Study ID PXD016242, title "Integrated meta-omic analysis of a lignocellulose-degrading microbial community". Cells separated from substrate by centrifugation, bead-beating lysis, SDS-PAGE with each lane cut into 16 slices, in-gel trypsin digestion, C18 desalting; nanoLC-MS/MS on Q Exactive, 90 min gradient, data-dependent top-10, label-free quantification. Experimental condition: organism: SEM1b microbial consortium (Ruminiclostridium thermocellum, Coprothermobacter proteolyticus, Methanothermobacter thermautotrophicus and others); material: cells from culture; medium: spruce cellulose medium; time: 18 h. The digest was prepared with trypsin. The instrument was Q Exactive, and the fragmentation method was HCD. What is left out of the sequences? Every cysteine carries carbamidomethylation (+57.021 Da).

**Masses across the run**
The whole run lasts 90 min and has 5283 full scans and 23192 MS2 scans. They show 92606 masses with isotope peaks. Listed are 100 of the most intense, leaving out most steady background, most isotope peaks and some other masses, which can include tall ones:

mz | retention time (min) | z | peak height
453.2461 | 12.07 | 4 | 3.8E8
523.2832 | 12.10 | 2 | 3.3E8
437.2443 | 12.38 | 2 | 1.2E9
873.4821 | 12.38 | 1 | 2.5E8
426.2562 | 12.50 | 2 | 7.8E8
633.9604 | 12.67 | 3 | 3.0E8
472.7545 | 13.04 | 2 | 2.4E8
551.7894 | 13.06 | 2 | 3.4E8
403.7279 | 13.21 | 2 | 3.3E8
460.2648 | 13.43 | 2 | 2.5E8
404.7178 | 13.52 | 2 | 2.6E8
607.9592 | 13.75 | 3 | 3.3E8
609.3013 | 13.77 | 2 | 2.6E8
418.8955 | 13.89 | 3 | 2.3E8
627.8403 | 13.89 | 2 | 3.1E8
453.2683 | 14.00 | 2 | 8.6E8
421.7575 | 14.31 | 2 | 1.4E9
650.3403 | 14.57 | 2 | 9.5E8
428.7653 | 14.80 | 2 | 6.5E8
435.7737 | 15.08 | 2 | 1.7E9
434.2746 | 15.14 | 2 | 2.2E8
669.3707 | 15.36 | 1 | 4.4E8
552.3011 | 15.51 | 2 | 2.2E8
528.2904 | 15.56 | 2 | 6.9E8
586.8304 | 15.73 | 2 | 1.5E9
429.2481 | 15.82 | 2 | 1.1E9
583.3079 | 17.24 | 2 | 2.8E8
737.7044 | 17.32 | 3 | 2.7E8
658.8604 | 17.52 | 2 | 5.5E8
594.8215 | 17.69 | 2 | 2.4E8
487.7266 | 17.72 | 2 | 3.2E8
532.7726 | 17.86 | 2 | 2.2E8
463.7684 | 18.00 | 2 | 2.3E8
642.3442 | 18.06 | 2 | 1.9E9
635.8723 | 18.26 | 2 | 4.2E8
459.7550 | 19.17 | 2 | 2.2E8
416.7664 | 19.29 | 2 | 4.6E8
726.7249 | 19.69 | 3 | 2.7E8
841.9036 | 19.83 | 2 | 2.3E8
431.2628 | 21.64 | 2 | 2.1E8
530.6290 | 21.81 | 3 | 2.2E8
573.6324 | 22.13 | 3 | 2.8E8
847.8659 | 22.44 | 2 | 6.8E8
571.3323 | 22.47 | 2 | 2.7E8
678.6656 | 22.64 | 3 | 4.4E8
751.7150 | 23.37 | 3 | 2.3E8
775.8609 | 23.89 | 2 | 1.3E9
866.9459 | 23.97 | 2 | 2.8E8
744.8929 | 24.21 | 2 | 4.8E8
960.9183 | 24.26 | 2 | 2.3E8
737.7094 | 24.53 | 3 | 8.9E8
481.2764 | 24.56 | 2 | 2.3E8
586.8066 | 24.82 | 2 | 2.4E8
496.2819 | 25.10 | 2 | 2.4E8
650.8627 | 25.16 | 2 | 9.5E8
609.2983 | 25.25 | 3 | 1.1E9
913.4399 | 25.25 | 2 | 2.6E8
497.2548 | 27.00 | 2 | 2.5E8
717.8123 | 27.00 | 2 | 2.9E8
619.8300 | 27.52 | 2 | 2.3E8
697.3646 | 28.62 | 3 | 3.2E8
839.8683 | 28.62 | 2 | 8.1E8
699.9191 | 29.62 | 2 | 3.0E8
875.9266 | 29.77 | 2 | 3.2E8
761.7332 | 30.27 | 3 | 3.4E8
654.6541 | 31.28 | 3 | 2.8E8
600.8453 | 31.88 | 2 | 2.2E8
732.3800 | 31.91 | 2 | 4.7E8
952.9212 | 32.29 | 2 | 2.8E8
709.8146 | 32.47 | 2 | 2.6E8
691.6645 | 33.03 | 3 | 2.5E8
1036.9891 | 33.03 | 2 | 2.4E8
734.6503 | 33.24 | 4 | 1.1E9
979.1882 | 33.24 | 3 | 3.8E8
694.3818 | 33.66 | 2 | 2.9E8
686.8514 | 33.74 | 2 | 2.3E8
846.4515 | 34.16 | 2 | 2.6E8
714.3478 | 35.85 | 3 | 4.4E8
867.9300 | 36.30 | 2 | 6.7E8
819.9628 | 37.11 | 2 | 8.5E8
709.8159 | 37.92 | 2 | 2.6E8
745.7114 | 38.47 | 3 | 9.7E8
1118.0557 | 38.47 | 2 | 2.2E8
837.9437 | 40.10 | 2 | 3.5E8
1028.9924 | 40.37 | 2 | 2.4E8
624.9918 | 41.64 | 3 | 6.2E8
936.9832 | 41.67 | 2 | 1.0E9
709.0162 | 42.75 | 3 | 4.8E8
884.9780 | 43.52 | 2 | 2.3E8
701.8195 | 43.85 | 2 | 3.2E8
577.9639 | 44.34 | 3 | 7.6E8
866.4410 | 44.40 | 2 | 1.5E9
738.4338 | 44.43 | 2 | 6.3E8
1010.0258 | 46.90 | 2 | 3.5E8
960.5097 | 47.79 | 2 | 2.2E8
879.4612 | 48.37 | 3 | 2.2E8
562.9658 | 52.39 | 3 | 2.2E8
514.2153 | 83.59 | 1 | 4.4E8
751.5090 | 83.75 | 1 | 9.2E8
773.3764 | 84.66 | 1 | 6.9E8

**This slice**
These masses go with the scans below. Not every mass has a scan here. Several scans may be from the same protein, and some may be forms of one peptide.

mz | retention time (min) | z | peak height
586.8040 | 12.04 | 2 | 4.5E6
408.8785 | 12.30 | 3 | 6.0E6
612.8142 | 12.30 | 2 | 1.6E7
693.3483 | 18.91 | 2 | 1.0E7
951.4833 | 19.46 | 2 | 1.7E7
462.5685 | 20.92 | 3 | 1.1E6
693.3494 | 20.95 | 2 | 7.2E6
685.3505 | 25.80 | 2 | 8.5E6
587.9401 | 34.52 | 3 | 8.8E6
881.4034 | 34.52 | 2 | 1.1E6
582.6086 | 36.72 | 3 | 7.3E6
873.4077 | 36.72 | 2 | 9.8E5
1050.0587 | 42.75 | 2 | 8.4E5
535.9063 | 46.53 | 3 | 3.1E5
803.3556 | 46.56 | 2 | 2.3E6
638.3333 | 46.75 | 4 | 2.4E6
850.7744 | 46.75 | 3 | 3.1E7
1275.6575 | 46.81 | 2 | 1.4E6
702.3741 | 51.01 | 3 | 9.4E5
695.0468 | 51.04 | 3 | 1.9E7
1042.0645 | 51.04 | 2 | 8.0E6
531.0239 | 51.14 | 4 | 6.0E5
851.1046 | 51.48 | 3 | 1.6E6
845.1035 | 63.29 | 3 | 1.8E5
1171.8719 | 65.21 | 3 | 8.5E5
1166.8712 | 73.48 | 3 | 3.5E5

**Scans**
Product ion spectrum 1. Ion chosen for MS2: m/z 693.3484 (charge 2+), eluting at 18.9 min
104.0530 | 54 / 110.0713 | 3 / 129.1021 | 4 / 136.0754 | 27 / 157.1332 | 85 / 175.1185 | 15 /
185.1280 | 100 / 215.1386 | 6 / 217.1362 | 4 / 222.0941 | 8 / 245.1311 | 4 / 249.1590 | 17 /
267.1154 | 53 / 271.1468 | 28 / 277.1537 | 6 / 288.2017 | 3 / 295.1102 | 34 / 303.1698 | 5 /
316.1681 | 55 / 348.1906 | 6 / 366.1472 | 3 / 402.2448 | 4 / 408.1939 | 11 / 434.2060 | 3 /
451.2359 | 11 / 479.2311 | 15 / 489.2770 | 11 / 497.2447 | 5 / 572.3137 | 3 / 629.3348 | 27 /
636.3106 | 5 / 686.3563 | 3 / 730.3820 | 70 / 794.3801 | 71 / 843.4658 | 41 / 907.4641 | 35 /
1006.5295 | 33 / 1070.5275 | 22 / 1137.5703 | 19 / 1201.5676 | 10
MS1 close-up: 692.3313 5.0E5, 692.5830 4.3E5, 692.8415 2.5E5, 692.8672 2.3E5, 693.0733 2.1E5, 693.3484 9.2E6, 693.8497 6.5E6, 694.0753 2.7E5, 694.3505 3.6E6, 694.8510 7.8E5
Putative peptide: AIMYITGM[Oxidation]SNIR (confident)
Explained peaks:
m/z 175.1185: y(1)
m/z 288.2017: y(2)
m/z 402.2448: y(3)
m/z 489.2770: y(4)
m/z 636.3106: y(5)
m/z 794.3801: y(7)
m/z 907.4641: y(8)
m/z 1070.5275: y(9)
m/z 1201.5676: y(10)
m/z 185.1280: b(2)
m/z 316.1681: b(3)
m/z 479.2311: b(4)
m/z 572.3137: y(5)-64
m/z 629.3348: y(6)-64
m/z 730.3820: y(7)-64
m/z 843.4658: y(8)-64
m/z 1006.5295: y(9)-64
m/z 1137.5703: y(10)-64
m/z 157.1332: a(2)
m/z 451.2359: a(4)
m/z 215.1386: int. IT
m/z 217.1362: int. IM-28
m/z 245.1311: int. IM
m/z 249.1590: int. YI-28
m/z 267.1154: int. MY-28
m/z 277.1537: int. YI
m/z 295.1102: int. MY
m/z 408.1939: int. IMY
m/z 104.0530: Imm-M
m/z 136.0754: Imm-Y

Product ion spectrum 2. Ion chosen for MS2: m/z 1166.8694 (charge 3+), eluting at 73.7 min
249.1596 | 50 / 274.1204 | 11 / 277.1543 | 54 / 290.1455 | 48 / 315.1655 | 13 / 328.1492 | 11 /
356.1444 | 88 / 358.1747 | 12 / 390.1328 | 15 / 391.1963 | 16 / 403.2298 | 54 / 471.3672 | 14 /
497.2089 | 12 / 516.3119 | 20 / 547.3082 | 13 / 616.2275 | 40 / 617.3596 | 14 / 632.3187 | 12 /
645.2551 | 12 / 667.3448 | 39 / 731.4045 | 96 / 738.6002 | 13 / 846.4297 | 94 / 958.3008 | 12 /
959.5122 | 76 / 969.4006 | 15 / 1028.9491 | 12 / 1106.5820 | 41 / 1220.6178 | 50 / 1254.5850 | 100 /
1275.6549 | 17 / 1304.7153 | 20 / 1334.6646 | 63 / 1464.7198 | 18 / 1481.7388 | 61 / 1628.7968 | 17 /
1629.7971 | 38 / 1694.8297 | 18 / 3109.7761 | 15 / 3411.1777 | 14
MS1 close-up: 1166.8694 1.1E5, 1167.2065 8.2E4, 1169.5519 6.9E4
Putative peptide: YIINYCLENAPEEMEFFNNFIDNTLLDR as its M+1 isotope (probable)
Explained peaks:
m/z 290.1455: y(2)
m/z 403.2298: y(3)
m/z 516.3119: y(4)
m/z 617.3596: y(5)
m/z 731.4045: y(6)
m/z 846.4297: y(7)
m/z 959.5122: y(8)
m/z 1106.5820: y(9)
m/z 1220.6178: y(10)
m/z 1334.6646: y(11)
m/z 1481.7388: y(12)
m/z 1628.7968: y(13)
m/z 277.1543: b(2)
m/z 667.3448: b(5)
m/z 1254.5850: b(10)
m/z 1464.7198: y(12)-17
m/z 249.1596: a(2)
m/z 274.1204: int. CL
m/z 356.1444: int. PEE
m/z 390.1328: int. EEM
m/z 391.1963: int. INY
m/z 616.2275: int. PEEME
m/z 1629.7971: y(13) 13C

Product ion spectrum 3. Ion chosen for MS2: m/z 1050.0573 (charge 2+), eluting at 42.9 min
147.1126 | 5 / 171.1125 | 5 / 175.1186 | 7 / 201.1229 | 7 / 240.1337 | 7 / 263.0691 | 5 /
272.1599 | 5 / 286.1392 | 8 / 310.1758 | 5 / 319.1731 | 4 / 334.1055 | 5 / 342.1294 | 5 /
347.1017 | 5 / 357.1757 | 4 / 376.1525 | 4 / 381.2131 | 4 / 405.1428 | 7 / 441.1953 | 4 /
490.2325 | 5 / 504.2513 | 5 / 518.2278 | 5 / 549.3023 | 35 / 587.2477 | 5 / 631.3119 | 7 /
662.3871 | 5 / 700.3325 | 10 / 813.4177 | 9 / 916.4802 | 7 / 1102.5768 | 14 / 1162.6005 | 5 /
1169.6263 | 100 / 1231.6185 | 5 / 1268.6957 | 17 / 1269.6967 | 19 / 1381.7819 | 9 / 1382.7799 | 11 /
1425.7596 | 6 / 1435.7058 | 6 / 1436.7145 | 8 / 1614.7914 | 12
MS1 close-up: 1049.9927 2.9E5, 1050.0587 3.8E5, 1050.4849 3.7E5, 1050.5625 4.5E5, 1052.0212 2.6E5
Putative peptide: TVAAM[Oxidation]DLLVPGVGEIIGGSQR (probable)
Explained peaks:
m/z 175.1186: y(1)
m/z 504.2513: y(5)
m/z 916.4802: y(9)
m/z 1169.6263: y(12)
m/z 1268.6957: y(13)
m/z 1381.7819: y(14)
m/z 201.1229: b(2)
m/z 272.1599: b(3)
m/z 490.2325: b(5)
m/z 587.2477: b(6)-18
m/z 700.3325: b(7)-18
m/z 813.4177: b(8)-18
m/z 263.0691: int. M[Oxidation]D
m/z 334.1055: int. AM[Oxidation]D
m/z 376.1525: int. M[Oxidation]DL
m/z 405.1428: int. AAM[Oxidation]D
m/z 1269.6967: y(13) 13C
m/z 1382.7799: y(14) 13C
Probable second peptide in the scan: AVDACFGFEPEDVLPAAYK/2 at m/z 1049.99, with y(1) 147.1126, b(2) 171.1125, b(3) 286.1392, y(2) 310.1758, b(4) 357.1757, y(3) 381.2131, y(5) 549.3023, y(6) 662.3871, y(10) 1102.5768, y(11) 1231.6185, y(13) 1435.7058

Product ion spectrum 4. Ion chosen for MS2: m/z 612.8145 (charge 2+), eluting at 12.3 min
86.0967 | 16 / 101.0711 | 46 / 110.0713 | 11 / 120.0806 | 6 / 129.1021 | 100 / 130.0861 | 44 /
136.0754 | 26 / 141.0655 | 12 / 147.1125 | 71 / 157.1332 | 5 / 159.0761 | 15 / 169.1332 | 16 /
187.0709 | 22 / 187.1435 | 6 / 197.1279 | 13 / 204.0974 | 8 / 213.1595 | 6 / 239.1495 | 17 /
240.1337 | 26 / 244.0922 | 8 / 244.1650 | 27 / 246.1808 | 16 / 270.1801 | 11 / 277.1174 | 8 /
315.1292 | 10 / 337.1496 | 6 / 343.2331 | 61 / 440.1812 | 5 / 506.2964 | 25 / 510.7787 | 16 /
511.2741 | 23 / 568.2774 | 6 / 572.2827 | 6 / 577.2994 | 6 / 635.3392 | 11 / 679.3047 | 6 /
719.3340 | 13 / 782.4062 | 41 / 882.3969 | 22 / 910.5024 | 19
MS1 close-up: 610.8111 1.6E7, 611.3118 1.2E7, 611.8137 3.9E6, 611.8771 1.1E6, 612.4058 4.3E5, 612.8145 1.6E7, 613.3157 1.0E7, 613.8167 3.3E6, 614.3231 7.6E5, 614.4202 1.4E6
Putative peptide: ADQKFEYPVK (confident)
Explained peaks:
m/z 147.1125: y(1)
m/z 246.1808: y(2)
m/z 343.2331: y(3)
m/z 506.2964: y(4)
m/z 635.3392: y(5)
m/z 782.4062: y(6)
m/z 910.5024: y(7)
m/z 577.2994: y(9)^2+
m/z 187.0709: b(2)
m/z 315.1292: b(3)
m/z 719.3340: b(6)
m/z 882.3969: b(7)
m/z 129.1021: y(1)-18
m/z 130.0861: y(1)-17
m/z 510.7787: y(8)-18^2+
m/z 511.2741: y(8)-17^2+
m/z 572.2827: b(5)-18
m/z 159.0761: a(2)
m/z 169.1332: int. PV-28
m/z 197.1279: int. PV
m/z 244.0922: int. DQ
m/z 277.1174: int. FE
m/z 440.1812: int. FEY
m/z 568.2774: int. KFEY
m/z 101.0711: Imm-Q
m/z 120.0806: Imm-F
m/z 136.0754: Imm-Y

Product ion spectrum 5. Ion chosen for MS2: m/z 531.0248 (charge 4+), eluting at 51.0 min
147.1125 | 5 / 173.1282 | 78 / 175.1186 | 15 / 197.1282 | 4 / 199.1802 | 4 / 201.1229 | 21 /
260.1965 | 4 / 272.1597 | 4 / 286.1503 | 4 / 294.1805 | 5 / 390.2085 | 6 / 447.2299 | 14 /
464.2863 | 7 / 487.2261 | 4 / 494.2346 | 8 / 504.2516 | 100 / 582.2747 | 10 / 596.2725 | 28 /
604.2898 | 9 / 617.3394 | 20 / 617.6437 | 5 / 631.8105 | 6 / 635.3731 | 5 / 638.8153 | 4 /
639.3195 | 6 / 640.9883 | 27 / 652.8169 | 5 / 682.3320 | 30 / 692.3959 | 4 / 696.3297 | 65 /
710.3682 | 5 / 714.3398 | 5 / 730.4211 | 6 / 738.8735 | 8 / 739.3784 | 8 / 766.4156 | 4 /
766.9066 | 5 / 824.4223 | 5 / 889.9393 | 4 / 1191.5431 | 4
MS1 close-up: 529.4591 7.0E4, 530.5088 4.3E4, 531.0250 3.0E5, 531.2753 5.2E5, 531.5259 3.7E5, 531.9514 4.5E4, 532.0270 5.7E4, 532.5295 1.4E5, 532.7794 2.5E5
Against scan 3, this peptide measures about 21.97 Da heavier. The peaks in common include scan 3's b(2), b(3), y(1) and y(5).
Putative peptide: TVAAMDLLVPGVGEIIGGSQR, carrying a potassium ion in place of a proton (+37.956 Da) at an undetermined site (probable)
Explained peaks:
m/z 175.1186: y(1)
m/z 390.2085: y(3)
m/z 447.2299: y(4)
m/z 504.2516: y(5)
m/z 617.3394: y(6)
m/z 730.4211: y(7)
m/z 604.2898: y(12)^2+
m/z 710.3682: y(14)^2+
m/z 766.9066: y(15)^2+
m/z 824.4223: y(16)^2+
m/z 889.9393: y(17)^2+
m/z 201.1229: b(2)
m/z 272.1597: b(3)
m/z 286.1503: y(2)-17
m/z 487.2261: y(5)-17
m/z 173.1282: a(2)
m/z 197.1282: int. VP

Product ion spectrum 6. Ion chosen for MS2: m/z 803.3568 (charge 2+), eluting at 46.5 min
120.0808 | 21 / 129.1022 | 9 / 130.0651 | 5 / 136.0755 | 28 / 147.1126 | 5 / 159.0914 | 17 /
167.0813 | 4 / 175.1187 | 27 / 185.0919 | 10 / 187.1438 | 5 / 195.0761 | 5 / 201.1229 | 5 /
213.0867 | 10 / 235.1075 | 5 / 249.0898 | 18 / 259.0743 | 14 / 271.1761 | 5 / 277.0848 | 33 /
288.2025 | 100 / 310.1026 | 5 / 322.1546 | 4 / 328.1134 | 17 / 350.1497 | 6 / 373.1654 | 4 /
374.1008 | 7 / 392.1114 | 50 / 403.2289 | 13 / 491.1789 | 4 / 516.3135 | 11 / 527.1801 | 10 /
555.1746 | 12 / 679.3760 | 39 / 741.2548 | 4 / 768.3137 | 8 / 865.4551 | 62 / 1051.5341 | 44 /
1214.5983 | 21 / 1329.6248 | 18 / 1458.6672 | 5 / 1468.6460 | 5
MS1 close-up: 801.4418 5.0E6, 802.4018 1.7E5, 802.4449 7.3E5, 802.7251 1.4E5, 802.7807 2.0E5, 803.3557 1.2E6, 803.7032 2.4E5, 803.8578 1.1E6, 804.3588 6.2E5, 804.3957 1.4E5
Putative peptide: M[Oxidation]EDYWWYLDLR (confident)
Explained peaks:
m/z 175.1187: y(1)
m/z 288.2025: y(2)
m/z 403.2289: y(3)
m/z 516.3135: y(4)
m/z 679.3760: y(5)
m/z 865.4551: y(6)
m/z 1051.5341: y(7)
m/z 1214.5983: y(8)
m/z 1329.6248: y(9)
m/z 1458.6672: y(10)
m/z 277.0848: b(2)
m/z 392.1114: b(3)
m/z 555.1746: b(4)
m/z 741.2548: b(5)
m/z 271.1761: y(2)-17
m/z 213.0867: b(2)-64
m/z 259.0743: b(2)-18
m/z 328.1134: b(3)-64
m/z 374.1008: b(3)-18
m/z 491.1789: b(4)-64
m/z 249.0898: a(2)
m/z 527.1801: a(4)
m/z 322.1546: int. YW-28
m/z 350.1497: int. YW
m/z 373.1654: int. WW
m/z 136.0755: Imm-Y
m/z 159.0914: Imm-W

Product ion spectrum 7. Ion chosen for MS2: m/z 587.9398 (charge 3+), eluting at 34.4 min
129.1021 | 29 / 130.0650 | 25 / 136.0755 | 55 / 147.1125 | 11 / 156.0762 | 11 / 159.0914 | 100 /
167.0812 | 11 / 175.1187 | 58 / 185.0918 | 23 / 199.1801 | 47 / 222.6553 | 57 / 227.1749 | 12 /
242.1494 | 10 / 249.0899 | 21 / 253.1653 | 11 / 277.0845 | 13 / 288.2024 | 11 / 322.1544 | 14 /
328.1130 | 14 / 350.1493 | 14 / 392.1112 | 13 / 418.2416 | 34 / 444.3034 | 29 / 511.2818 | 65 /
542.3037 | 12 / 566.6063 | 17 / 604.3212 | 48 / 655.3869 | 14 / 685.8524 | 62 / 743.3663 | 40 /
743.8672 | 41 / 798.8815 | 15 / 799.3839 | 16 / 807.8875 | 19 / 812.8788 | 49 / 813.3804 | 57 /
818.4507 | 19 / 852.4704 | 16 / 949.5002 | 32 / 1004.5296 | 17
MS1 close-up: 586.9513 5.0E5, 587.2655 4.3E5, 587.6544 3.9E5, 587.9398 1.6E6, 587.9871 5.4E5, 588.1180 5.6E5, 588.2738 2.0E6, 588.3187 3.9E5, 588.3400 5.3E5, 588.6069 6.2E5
Relative to scan 6, the neutral mass is about 156.10 Da heavier. Shared peaks include that scan's b(2), b(3) and y(1). Moved by the same mass: that scan's y(2) to 444.3034 (y(3) here).
Putative peptide: M[Oxidation]EDYWWYLDLRR (confident)
Explained peaks:
m/z 175.1187: y(1)
m/z 444.3034: y(3)
m/z 222.6553: y(3)^2+
m/z 418.2416: y(6)^2+
m/z 511.2818: y(7)^2+
m/z 604.3212: y(8)^2+
m/z 685.8524: y(9)^2+
m/z 743.3663: y(10)^2+
m/z 807.8875: y(11)^2+
m/z 277.0845: b(2)
m/z 392.1112: b(3)
m/z 542.3037: y(4)-17
m/z 655.3869: y(5)-17
m/z 818.4507: y(6)-17
m/z 1004.5296: y(7)-17
m/z 798.8815: y(11)-18^2+
m/z 328.1130: b(3)-64
m/z 249.0899: a(2)
m/z 566.6063: parent-64^3+
m/z 322.1544: int. YW-28
m/z 350.1493: int. YW
m/z 136.0755: Imm-Y
m/z 159.0914: Imm-W
m/z 743.8672: y(10)^2+ 13C
m/z 799.3839: y(11)-18^2+ 13C

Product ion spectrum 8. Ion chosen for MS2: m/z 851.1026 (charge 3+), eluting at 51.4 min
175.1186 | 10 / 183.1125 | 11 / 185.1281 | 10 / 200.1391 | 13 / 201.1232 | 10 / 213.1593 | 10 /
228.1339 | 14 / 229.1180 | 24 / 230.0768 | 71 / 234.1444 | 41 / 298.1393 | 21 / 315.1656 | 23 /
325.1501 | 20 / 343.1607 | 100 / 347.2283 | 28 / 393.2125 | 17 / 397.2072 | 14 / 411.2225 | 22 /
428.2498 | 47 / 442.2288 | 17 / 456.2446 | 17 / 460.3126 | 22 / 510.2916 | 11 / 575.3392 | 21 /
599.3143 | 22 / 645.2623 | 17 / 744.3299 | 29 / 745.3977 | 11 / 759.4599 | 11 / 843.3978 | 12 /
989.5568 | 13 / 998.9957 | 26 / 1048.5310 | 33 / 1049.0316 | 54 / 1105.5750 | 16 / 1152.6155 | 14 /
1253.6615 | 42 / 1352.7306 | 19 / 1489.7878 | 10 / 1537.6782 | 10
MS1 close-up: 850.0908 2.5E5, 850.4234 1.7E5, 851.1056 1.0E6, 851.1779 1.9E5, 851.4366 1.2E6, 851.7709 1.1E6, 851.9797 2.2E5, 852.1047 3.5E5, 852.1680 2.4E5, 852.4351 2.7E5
Putative peptide: LN[Deamidated]NIVSSDFAHVTYTEAIDILSK (possible) / LNN[Deamidated]IVSSDFAHVTYTEAIDILSK (possible)
Explained peaks for the leading candidate:
m/z 234.1444: y(2)
m/z 347.2283: y(3)
m/z 460.3126: y(4)
m/z 575.3392: y(5)
m/z 759.4599: y(7)
m/z 989.5568: y(9)
m/z 1152.6155: y(10)
m/z 1253.6615: y(11)
m/z 1352.7306: y(12)
m/z 1489.7878: y(13)
m/z 745.3977: y(13)^2+
m/z 998.9957: y(18)^2+
m/z 1048.5310: y(19)^2+
m/z 229.1180: b(2)
m/z 343.1607: b(3)
m/z 456.2446: b(4)
m/z 325.1501: b(3)-18
m/z 201.1232: a(2)
m/z 315.1656: a(3)
m/z 428.2498: a(4)
m/z 185.1281: int. AI
m/z 200.1391: int. NI-28
m/z 213.1593: int. IV
m/z 228.1339: int. NI
m/z 230.0768: int. N[Deamidated]N
m/z 442.2288: int. N[Deamidated]NIV
m/z 1049.0316: y(19)^2+ 13C

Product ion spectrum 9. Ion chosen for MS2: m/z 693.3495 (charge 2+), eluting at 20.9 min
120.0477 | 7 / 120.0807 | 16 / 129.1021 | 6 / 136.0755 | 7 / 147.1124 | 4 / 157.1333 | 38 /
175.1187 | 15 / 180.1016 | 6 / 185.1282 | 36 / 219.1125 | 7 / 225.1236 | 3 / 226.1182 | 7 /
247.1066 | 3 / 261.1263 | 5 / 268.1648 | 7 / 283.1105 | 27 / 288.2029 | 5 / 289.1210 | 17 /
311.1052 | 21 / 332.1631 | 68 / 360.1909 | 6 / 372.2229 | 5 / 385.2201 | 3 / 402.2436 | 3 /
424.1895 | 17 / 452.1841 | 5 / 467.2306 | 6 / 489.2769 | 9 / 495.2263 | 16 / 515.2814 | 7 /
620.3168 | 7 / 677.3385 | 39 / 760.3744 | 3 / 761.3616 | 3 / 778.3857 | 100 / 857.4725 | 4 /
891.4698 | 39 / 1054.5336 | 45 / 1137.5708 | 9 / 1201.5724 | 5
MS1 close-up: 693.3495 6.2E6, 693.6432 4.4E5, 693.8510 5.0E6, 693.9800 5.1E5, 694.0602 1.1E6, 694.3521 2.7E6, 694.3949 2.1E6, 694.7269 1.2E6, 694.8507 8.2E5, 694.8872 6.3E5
The same precursor as scan 1, but 2 min later. A modification may sit on another residue here, which would move the fragments between the two sites. Shared peaks include that scan's b(2), y(1), y(2), y(3), y(4) and y(10).
Putative peptide: AIM[Oxidation]YITGMSNIR (confident)
Explained peaks:
m/z 175.1187: y(1)
m/z 288.2029: y(2)
m/z 402.2436: y(3)
m/z 489.2769: y(4)
m/z 620.3168: y(5)
m/z 677.3385: y(6)
m/z 778.3857: y(7)
m/z 891.4698: y(8)
m/z 1054.5336: y(9)
m/z 1201.5724: y(10)
m/z 185.1282: b(2)
m/z 332.1631: b(3)
m/z 495.2263: b(4)
m/z 385.2201: y(3)-17
m/z 760.3744: y(7)-18
m/z 761.3616: y(7)-17
m/z 1137.5708: y(10)-64
m/z 268.1648: b(3)-64
m/z 157.1333: a(2)
m/z 467.2306: a(4)
m/z 261.1263: int. IM[Oxidation]
m/z 283.1105: int. M[Oxidation]Y-28
m/z 311.1052: int. M[Oxidation]Y
m/z 424.1895: int. IM[Oxidation]Y
m/z 136.0755: Imm-Y

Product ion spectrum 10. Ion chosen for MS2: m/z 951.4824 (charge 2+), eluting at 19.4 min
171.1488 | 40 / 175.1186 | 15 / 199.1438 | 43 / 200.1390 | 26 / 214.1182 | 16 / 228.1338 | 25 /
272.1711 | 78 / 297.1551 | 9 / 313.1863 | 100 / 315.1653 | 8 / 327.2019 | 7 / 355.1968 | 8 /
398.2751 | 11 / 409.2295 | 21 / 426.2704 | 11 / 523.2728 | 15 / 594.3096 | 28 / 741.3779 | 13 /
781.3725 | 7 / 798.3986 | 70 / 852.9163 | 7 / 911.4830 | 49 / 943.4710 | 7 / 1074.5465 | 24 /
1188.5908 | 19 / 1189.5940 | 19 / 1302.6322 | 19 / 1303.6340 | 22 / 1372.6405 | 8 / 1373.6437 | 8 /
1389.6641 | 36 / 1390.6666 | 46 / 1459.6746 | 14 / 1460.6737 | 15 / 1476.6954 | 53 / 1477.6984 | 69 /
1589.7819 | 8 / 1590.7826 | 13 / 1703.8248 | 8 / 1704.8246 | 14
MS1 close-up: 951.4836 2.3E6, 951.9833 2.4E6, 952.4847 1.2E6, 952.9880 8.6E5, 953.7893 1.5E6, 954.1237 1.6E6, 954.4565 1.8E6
Putative peptide: VLNVSSNNYLGFANHPR (likely)
Explained peaks:
m/z 175.1186: y(1)
m/z 272.1711: y(2)
m/z 409.2295: y(3)
m/z 523.2728: y(4)
m/z 594.3096: y(5)
m/z 741.3779: y(6)
m/z 798.3986: y(7)
m/z 911.4830: y(8)
m/z 1074.5465: y(9)
m/z 1188.5908: y(10)
m/z 1302.6322: y(11)
m/z 1389.6641: y(12)
m/z 1476.6954: y(13)
m/z 327.2019: b(3)
m/z 426.2704: b(4)
m/z 781.3725: y(7)-17
m/z 1372.6405: y(12)-17
m/z 1459.6746: y(13)-17
m/z 398.2751: a(4)
m/z 200.1390: int. LN-28
m/z 214.1182: int. NV
m/z 228.1338: int. LN
m/z 1189.5940: y(10) 13C
m/z 1303.6340: y(11) 13C
m/z 1373.6437: y(12)-17 13C
m/z 1390.6666: y(12) 13C
m/z 1460.6737: y(13)-17 13C
m/z 1477.6984: y(13) 13C

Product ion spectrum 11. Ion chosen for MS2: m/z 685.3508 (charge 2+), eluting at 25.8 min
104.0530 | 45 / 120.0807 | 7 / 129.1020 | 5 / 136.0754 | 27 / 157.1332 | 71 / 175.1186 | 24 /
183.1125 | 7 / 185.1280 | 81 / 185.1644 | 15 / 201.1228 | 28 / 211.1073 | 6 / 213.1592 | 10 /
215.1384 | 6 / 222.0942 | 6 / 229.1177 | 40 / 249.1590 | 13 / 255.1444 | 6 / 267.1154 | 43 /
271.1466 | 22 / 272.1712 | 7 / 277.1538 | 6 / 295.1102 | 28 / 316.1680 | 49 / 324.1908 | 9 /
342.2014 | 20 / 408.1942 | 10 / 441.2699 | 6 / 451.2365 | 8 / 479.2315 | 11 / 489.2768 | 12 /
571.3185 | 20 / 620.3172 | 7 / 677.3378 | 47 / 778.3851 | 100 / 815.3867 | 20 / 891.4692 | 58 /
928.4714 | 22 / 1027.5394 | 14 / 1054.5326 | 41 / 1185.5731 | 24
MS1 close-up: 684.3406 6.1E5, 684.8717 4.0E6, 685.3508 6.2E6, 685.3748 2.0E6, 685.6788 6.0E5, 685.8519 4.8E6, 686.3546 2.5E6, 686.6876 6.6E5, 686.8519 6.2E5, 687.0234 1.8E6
Compared with scan 1, this peptide measures about 16.00 Da lighter. Shared peaks include that scan's b(2), b(3), b(4), y(1) and y(4). Moved by the same mass: scan 1's y(5) to 620.3172, y(7) to 778.3851, y(8) to 891.4692, y(9) to 1054.5326, y(10) to 1185.5731.
Putative peptide: AIMYITGMSNIR (confident)
Explained peaks:
m/z 175.1186: y(1)
m/z 489.2768: y(4)
m/z 620.3172: y(5)
m/z 677.3378: y(6)
m/z 778.3851: y(7)
m/z 891.4692: y(8)
m/z 1054.5326: y(9)
m/z 1185.5731: y(10)
m/z 185.1280: b(2)
m/z 316.1680: b(3)
m/z 479.2315: b(4)
m/z 157.1332: a(2)
m/z 451.2365: a(4)
m/z 215.1384: int. IT
m/z 249.1590: int. YI-28
m/z 267.1154: int. MY-28
m/z 277.1538: int. YI
m/z 295.1102: int. MY
m/z 408.1942: int. IMY
m/z 104.0530: Imm-M
m/z 136.0754: Imm-Y

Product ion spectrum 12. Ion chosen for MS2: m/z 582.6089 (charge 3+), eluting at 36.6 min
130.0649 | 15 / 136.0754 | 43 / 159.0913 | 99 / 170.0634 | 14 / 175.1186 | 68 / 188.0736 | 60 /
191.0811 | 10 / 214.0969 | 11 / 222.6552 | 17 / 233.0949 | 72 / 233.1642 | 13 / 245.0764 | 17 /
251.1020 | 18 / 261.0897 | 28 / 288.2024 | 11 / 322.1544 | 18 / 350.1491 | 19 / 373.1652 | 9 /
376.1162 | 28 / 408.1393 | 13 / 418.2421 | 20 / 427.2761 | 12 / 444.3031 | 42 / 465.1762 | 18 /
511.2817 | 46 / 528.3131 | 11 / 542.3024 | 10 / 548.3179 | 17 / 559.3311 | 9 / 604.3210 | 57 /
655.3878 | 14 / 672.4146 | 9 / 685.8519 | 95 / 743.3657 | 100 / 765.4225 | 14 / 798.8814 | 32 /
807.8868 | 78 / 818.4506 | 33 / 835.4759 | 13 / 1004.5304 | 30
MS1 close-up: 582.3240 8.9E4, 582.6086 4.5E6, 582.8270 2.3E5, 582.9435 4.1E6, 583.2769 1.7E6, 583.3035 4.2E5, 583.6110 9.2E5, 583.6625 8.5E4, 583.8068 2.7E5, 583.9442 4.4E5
Compared with scan 7, the neutral mass is about 15.99 Da lighter. The peaks in common include that scan's y(3), y(3)^2+, y(6)^2+, y(7)^2+, y(8)^2+, y(9)^2+, y(10)^2+ and y(11)^2+. Moved by the same mass: scan 7's b(2) to 261.0897, b(3) to 376.1162.
Putative peptide: MEDYWWYLDLRR (confident)
Explained peaks:
m/z 175.1186: y(1)
m/z 444.3031: y(3)
m/z 222.6552: y(3)^2+
m/z 559.3311: y(4)
m/z 672.4146: y(5)
m/z 835.4759: y(6)
m/z 418.2421: y(6)^2+
m/z 511.2817: y(7)^2+
m/z 604.3210: y(8)^2+
m/z 685.8519: y(9)^2+
m/z 743.3657: y(10)^2+
m/z 807.8868: y(11)^2+
m/z 261.0897: b(2)
m/z 376.1162: b(3)
m/z 427.2761: y(3)-17
m/z 542.3024: y(4)-17
m/z 655.3878: y(5)-17
m/z 818.4506: y(6)-17
m/z 1004.5304: y(7)-17
m/z 798.8814: y(11)-18^2+
m/z 233.0949: a(2)
m/z 245.0764: int. ED
m/z 322.1544: int. YW-28
m/z 350.1491: int. YW
m/z 373.1652: int. WW
m/z 408.1393: int. EDY
m/z 465.1762: int. DYW
m/z 136.0754: Imm-Y
m/z 159.0913: Imm-W

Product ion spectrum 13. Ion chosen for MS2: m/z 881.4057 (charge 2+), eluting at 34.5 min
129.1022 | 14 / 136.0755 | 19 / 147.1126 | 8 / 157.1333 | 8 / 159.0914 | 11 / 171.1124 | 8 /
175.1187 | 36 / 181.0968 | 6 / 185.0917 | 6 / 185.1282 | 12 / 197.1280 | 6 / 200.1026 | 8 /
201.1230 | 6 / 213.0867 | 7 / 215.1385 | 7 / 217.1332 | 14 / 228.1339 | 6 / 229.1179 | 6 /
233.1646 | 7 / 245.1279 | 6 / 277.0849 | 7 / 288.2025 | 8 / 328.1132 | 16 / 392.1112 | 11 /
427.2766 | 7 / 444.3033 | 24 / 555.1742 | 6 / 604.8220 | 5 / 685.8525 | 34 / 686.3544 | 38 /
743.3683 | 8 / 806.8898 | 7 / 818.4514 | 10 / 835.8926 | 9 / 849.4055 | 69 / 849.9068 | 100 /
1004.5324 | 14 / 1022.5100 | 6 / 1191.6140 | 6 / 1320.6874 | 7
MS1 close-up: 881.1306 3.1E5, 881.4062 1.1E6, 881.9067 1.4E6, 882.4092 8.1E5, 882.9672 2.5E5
The same neutral mass as scan 7, in a different charge state and at about the same time. Recurring here: scan 7's b(2), b(3), y(1), y(3), y(9)^2+ and y(10)^2+.
Putative peptide: M[Oxidation]EDYWWYLDLRR (probable)
Explained peaks:
m/z 175.1187: y(1)
m/z 444.3033: y(3)
m/z 685.8525: y(9)^2+
m/z 743.3683: y(10)^2+
m/z 277.0849: b(2)
m/z 392.1112: b(3)
m/z 555.1742: b(4)
m/z 427.2766: y(3)-17
m/z 818.4514: y(6)-17
m/z 1004.5324: y(7)-17
m/z 213.0867: b(2)-64
m/z 328.1132: b(3)-64
m/z 849.4055: parent-64^2+
m/z 136.0755: Imm-Y
m/z 159.0914: Imm-W
m/z 686.3544: y(9)^2+ 13C
m/z 849.9068: parent-64^2+ 13C

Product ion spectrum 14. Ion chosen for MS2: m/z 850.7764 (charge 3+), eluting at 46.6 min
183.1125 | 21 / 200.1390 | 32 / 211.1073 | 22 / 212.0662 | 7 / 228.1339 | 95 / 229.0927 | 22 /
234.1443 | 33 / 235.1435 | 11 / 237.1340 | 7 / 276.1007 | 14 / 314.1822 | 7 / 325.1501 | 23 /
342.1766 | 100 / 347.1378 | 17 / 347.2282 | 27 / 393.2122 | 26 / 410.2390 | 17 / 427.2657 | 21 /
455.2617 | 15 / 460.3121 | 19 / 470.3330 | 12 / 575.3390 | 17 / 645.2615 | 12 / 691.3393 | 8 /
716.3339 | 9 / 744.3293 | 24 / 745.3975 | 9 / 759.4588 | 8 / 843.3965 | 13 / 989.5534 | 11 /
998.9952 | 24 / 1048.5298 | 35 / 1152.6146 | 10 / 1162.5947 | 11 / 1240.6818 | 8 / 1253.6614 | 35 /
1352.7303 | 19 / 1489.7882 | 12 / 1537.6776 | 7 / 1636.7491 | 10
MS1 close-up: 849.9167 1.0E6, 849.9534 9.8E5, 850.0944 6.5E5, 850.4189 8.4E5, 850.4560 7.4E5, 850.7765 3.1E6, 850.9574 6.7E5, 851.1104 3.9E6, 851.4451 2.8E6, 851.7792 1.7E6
Putative peptide: LNNIVSSDFAHVTYTEAIDILSK (confident)
Explained peaks:
m/z 234.1443: y(2)
m/z 347.2282: y(3)
m/z 460.3121: y(4)
m/z 575.3390: y(5)
m/z 759.4588: y(7)
m/z 989.5534: y(9)
m/z 1152.6146: y(10)
m/z 1253.6614: y(11)
m/z 1352.7303: y(12)
m/z 1489.7882: y(13)
m/z 745.3975: y(13)^2+
m/z 998.9952: y(18)^2+
m/z 1048.5298: y(19)^2+
m/z 228.1339: b(2)
m/z 342.1766: b(3)
m/z 455.2617: b(4)
m/z 211.1073: b(2)-17
m/z 325.1501: b(3)-17
m/z 691.3393: b(13)-17^2+
m/z 200.1390: a(2)
m/z 314.1822: a(3)
m/z 427.2657: a(4)
m/z 229.0927: int. NN
m/z 237.1340: int. HV

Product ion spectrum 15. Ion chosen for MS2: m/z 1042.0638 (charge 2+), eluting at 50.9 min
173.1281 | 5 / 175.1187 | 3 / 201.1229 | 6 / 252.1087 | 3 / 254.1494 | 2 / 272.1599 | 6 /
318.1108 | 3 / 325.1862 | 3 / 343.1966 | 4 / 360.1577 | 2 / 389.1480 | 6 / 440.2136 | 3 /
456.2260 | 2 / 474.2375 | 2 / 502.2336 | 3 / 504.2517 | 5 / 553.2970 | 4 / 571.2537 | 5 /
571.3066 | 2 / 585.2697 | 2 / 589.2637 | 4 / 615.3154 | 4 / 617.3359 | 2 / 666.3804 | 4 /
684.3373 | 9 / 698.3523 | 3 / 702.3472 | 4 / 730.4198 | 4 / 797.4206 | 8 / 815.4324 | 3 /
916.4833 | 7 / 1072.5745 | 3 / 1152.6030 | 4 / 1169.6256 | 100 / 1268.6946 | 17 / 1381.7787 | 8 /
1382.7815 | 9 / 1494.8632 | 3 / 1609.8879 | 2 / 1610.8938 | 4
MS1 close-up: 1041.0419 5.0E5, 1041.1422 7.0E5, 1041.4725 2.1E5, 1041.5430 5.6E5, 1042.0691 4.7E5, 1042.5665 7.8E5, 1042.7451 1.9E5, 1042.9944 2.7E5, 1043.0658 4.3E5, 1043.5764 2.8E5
Against scan 3, this peptide measures about 15.99 Da lighter. Recurring here: that scan's b(2), b(3), y(1), y(5), y(9), y(12), y(13) and y(14). Moved by the same mass: scan 3's b(5) to 474.2375.
Putative peptide: TVAAMDLLVPGVGEIIGGSQR (confident)
Explained peaks:
m/z 175.1187: y(1)
m/z 504.2517: y(5)
m/z 617.3359: y(6)
m/z 730.4198: y(7)
m/z 916.4833: y(9)
m/z 1072.5745: y(11)
m/z 1169.6256: y(12)
m/z 1268.6946: y(13)
m/z 1381.7787: y(14)
m/z 1494.8632: y(15)
m/z 1609.8879: y(16)
m/z 201.1229: b(2)
m/z 272.1599: b(3)
m/z 343.1966: b(4)
m/z 474.2375: b(5)
m/z 589.2637: b(6)
m/z 702.3472: b(7)
m/z 815.4324: b(8)
m/z 1152.6030: y(12)-17
m/z 254.1494: b(3)-18
m/z 325.1862: b(4)-18
m/z 456.2260: b(5)-18
m/z 571.2537: b(6)-18
m/z 684.3373: b(7)-18
m/z 797.4206: b(8)-18
m/z 173.1281: a(2)
m/z 318.1108: int. AMD
m/z 360.1577: int. MDL
m/z 389.1480: int. AAMD
m/z 440.2136: int. PGVGE
m/z 553.2970: int. PGVGEI
m/z 1382.7815: y(14) 13C
m/z 1610.8938: y(16) 13C

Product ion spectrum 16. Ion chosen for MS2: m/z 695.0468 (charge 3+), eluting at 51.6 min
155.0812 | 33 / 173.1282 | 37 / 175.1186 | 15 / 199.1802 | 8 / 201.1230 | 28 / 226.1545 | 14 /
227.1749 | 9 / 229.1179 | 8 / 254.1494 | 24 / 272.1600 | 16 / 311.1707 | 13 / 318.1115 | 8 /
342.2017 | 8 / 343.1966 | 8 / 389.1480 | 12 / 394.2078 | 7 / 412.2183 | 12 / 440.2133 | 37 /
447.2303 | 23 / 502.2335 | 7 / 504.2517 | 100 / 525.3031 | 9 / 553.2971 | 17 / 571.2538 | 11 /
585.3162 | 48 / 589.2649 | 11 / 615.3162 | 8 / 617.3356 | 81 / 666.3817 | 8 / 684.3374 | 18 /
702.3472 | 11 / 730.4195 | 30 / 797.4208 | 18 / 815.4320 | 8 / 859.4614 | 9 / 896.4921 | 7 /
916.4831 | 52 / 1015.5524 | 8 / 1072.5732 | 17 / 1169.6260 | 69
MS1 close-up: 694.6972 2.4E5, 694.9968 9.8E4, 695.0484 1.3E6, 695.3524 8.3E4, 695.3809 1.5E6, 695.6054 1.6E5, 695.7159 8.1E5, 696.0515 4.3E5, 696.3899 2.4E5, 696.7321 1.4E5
The same neutral mass as scan 15, in a different charge state. Shared peaks include that scan's b(8), y(1), y(5), y(6), y(7), y(9), y(11) and y(12).
Putative peptide: TVAAMDLLVPGVGEIIGGSQR (confident)
Explained peaks:
m/z 175.1186: y(1)
m/z 447.2303: y(4)
m/z 504.2517: y(5)
m/z 617.3356: y(6)
m/z 730.4195: y(7)
m/z 859.4614: y(8)
m/z 916.4831: y(9)
m/z 1015.5524: y(10)
m/z 1072.5732: y(11)
m/z 1169.6260: y(12)
m/z 585.3162: y(12)^2+
m/z 201.1230: b(2)
m/z 272.1600: b(3)
m/z 343.1966: b(4)
m/z 589.2649: b(6)
m/z 702.3472: b(7)
m/z 815.4320: b(8)
m/z 254.1494: b(3)-18
m/z 571.2538: b(6)-18
m/z 684.3374: b(7)-18
m/z 797.4208: b(8)-18
m/z 896.4921: b(9)-18
m/z 173.1282: a(2)
m/z 155.0812: int. PG
m/z 199.1802: int. LL-28
m/z 227.1749: int. LL
m/z 229.1179: int. DL
m/z 311.1707: int. PGVG
m/z 318.1115: int. AMD
m/z 342.2017: int. DLL
m/z 389.1480: int. AAMD
m/z 440.2133: int. PGVGE
m/z 553.2971: int. PGVGEI

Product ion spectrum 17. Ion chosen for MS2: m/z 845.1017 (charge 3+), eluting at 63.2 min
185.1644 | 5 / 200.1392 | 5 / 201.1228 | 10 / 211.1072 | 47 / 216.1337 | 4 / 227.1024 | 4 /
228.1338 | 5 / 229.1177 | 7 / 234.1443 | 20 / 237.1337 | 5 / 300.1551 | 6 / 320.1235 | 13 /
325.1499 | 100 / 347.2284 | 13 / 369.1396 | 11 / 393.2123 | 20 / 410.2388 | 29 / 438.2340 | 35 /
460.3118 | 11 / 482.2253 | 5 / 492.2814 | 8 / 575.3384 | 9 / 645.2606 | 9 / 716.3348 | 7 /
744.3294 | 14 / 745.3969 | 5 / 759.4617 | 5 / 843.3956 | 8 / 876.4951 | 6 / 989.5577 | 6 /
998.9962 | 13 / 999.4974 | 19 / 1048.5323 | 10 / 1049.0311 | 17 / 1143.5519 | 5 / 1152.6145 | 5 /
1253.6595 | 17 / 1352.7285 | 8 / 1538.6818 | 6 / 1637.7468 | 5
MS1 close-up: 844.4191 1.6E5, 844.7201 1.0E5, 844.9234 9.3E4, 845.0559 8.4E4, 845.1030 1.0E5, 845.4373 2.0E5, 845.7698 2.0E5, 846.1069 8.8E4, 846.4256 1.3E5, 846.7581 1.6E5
Putative peptide: LNN[Ammonia-loss]IVSSDFAHVTYTEAIDILSK (possible) / LN[Ammonia-loss]NIVSSDFAHVTYTEAIDILSK (unlikely)
Explained peaks for the leading candidate:
m/z 234.1443: y(2)
m/z 347.2284: y(3)
m/z 460.3118: y(4)
m/z 575.3384: y(5)
m/z 759.4617: y(7)
m/z 989.5577: y(9)
m/z 1152.6145: y(10)
m/z 1253.6595: y(11)
m/z 1352.7285: y(12)
m/z 745.3969: y(13)^2+
m/z 998.9962: y(18)^2+
m/z 1048.5323: y(19)^2+
m/z 228.1338: b(2)
m/z 325.1499: b(3)
m/z 438.2340: b(4)
m/z 216.1337: y(2)-18
m/z 211.1072: b(2)-17
m/z 200.1392: a(2)
m/z 410.2388: a(4)
m/z 201.1228: int. VT
m/z 229.1177: int. ID
m/z 237.1337: int. HV
m/z 300.1551: int. AID
m/z 999.4974: y(18)^2+ 13C
m/z 1049.0311: y(19)^2+ 13C

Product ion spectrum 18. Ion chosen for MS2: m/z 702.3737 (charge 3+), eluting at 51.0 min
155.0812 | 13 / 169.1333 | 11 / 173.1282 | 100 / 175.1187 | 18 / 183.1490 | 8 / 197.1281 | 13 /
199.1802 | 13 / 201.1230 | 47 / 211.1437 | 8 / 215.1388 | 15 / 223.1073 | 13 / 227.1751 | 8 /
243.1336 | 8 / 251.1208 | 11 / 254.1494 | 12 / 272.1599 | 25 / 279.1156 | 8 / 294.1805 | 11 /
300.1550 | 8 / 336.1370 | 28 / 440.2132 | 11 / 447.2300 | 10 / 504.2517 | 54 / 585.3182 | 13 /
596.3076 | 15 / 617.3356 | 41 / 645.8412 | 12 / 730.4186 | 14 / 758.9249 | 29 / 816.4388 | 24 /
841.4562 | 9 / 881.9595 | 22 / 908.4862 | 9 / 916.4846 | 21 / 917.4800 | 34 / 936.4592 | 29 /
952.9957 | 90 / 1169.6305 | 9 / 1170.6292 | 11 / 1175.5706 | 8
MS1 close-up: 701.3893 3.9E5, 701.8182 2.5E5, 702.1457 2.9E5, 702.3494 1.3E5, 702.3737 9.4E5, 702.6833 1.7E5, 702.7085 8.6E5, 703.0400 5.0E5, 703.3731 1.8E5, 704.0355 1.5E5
Putative peptide: unidentified

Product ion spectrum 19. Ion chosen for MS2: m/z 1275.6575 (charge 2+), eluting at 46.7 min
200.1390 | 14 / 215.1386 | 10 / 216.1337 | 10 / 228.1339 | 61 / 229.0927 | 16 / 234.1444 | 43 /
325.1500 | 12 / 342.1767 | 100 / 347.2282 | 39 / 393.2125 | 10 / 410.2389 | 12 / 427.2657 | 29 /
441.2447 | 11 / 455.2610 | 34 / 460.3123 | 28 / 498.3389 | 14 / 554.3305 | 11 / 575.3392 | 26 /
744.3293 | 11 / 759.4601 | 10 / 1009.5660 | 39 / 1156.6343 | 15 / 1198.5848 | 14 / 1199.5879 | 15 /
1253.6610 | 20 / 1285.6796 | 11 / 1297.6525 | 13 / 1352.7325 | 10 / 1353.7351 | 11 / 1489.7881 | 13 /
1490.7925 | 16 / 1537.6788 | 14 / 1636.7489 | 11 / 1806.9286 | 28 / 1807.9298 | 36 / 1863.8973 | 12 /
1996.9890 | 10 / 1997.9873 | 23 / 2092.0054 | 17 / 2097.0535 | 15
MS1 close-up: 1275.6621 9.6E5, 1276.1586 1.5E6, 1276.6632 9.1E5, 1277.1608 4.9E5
The same neutral mass as scan 14, in a different charge state and at about the same time. Shared peaks include that scan's y(2), y(3), y(4), y(5), y(7), y(11), y(12) and y(13).
Putative peptide: LNNIVSSDFAHVTYTEAIDILSK (confident)
Explained peaks:
m/z 234.1444: y(2)
m/z 347.2282: y(3)
m/z 460.3123: y(4)
m/z 575.3392: y(5)
m/z 759.4601: y(7)
m/z 1253.6610: y(11)
m/z 1352.7325: y(12)
m/z 1489.7881: y(13)
m/z 1996.9890: y(18)
m/z 228.1339: b(2)
m/z 342.1767: b(3)
m/z 455.2610: b(4)
m/z 554.3305: b(5)
m/z 1198.5848: b(11)
m/z 1297.6525: b(12)
m/z 216.1337: y(2)-18
m/z 325.1500: b(3)-17
m/z 200.1390: a(2)
m/z 427.2657: a(4)
m/z 229.0927: int. NN
m/z 441.2447: int. NNIV
m/z 1199.5879: b(11) 13C
m/z 1353.7351: y(12) 13C
m/z 1490.7925: y(13) 13C
m/z 1997.9873: y(18) 13C

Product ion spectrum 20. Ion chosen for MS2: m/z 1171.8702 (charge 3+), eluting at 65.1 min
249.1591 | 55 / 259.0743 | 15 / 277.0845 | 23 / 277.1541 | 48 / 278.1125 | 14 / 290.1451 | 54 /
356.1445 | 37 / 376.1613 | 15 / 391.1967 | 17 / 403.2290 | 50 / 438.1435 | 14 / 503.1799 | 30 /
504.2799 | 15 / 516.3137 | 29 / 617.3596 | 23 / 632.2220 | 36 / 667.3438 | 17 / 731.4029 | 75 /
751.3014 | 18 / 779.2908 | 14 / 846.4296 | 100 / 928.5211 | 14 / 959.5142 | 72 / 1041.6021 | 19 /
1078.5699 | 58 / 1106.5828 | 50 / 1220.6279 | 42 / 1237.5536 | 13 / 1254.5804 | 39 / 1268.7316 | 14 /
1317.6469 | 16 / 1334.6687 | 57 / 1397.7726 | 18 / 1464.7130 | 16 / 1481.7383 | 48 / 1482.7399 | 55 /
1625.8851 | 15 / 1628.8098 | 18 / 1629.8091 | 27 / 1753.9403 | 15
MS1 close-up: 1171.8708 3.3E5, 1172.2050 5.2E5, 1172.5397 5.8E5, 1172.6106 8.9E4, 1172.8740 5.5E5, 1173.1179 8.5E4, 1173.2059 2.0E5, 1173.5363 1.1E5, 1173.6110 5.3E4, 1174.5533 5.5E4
Putative peptide: YIINYCLENAPEEM[Oxidation]EFFNNFIDNTLLDR (confident)
Explained peaks:
m/z 290.1451: y(2)
m/z 403.2290: y(3)
m/z 516.3137: y(4)
m/z 617.3596: y(5)
m/z 731.4029: y(6)
m/z 846.4296: y(7)
m/z 959.5142: y(8)
m/z 1106.5828: y(9)
m/z 1220.6279: y(10)
m/z 1334.6687: y(11)
m/z 1481.7383: y(12)
m/z 1628.8098: y(13)
m/z 277.1541: b(2)
m/z 504.2799: b(4)
m/z 667.3438: b(5)
m/z 1254.5804: b(10)
m/z 1317.6469: y(11)-17
m/z 1464.7130: y(12)-17
m/z 1237.5536: b(10)-17
m/z 249.1591: a(2)
m/z 259.0743: int. EM[Oxidation]-18
m/z 277.0845: int. EM[Oxidation]
m/z 278.1125: int. NY
m/z 356.1445: int. PEE
m/z 376.1613: int. FNN
m/z 391.1967: int. INY
m/z 438.1435: int. NYC
m/z 503.1799: int. PEEM[Oxidation]
m/z 632.2220: int. PEEM[Oxidation]E
m/z 779.2908: int. PEEM[Oxidation]EF
m/z 1482.7399: y(12) 13C
m/z 1629.8091: y(13) 13C

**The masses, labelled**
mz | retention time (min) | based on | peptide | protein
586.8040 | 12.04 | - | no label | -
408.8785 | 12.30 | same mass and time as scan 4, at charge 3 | ADQKFEYPVK | asnS
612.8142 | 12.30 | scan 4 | ADQKFEYPVK | asnS
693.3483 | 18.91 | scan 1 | AIMYITGM[Oxidation]SNIR | asnS
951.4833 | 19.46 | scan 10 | VLNVSSNNYLGFANHPR (uncertain) | -
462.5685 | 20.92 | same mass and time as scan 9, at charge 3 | AIM[Oxidation]YITGMSNIR | asnS
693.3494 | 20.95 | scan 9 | AIM[Oxidation]YITGMSNIR | asnS
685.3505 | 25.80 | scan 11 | AIMYITGMSNIR | asnS
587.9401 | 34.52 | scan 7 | M[Oxidation]EDYWWYLDLRR | asnS
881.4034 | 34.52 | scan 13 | M[Oxidation]EDYWWYLDLRR | asnS
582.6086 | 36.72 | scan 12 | MEDYWWYLDLRR | asnS
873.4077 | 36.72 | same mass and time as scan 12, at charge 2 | MEDYWWYLDLRR | asnS
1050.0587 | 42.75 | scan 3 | TVAAM[Oxidation]DLLVPGVGEIIGGSQR | asnS
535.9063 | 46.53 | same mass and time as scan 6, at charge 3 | M[Oxidation]EDYWWYLDLR | asnS
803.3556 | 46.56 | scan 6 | M[Oxidation]EDYWWYLDLR | asnS
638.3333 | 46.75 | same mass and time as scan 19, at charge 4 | LNNIVSSDFAHVTYTEAIDILSK | asnS
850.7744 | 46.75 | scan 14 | LNNIVSSDFAHVTYTEAIDILSK | asnS
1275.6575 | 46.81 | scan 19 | LNNIVSSDFAHVTYTEAIDILSK | asnS
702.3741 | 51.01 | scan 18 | no label | -
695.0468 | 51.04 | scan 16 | TVAAMDLLVPGVGEIIGGSQR | asnS
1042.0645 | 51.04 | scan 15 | TVAAMDLLVPGVGEIIGGSQR | asnS
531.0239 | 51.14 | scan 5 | TVAAMDLLVPGVGEIIGGSQR + a potassium ion in place of a proton (+37.956 Da) (site open) | asnS
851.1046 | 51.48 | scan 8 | LN[Deamidated]NIVSSDFAHVTYTEAIDILSK (site uncertain) | asnS
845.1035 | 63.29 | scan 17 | LNN[Ammonia-loss]IVSSDFAHVTYTEAIDILSK (only a guess) | asnS, if the peptide is right
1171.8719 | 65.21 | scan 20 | YIINYCLENAPEEM[Oxidation]EFFNNFIDNTLLDR | asnS
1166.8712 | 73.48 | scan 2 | YIINYCLENAPEEMEFFNNFIDNTLLDR as its M+1 isotope | asnS

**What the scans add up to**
- Scans 1, 2, 3, 4, 5, 6, 7, 8, 9, 11, 12, 13, 14, 15, 16, 19 and 20: 7 peptides of Asparagine--tRNA ligase (asnS, A3DBI2, Acetivibrio thermocellus). These scans cover residues 270-330, 374-394, 412-423 and 439-450 of its 464 residues. Scan 17 may belong here too.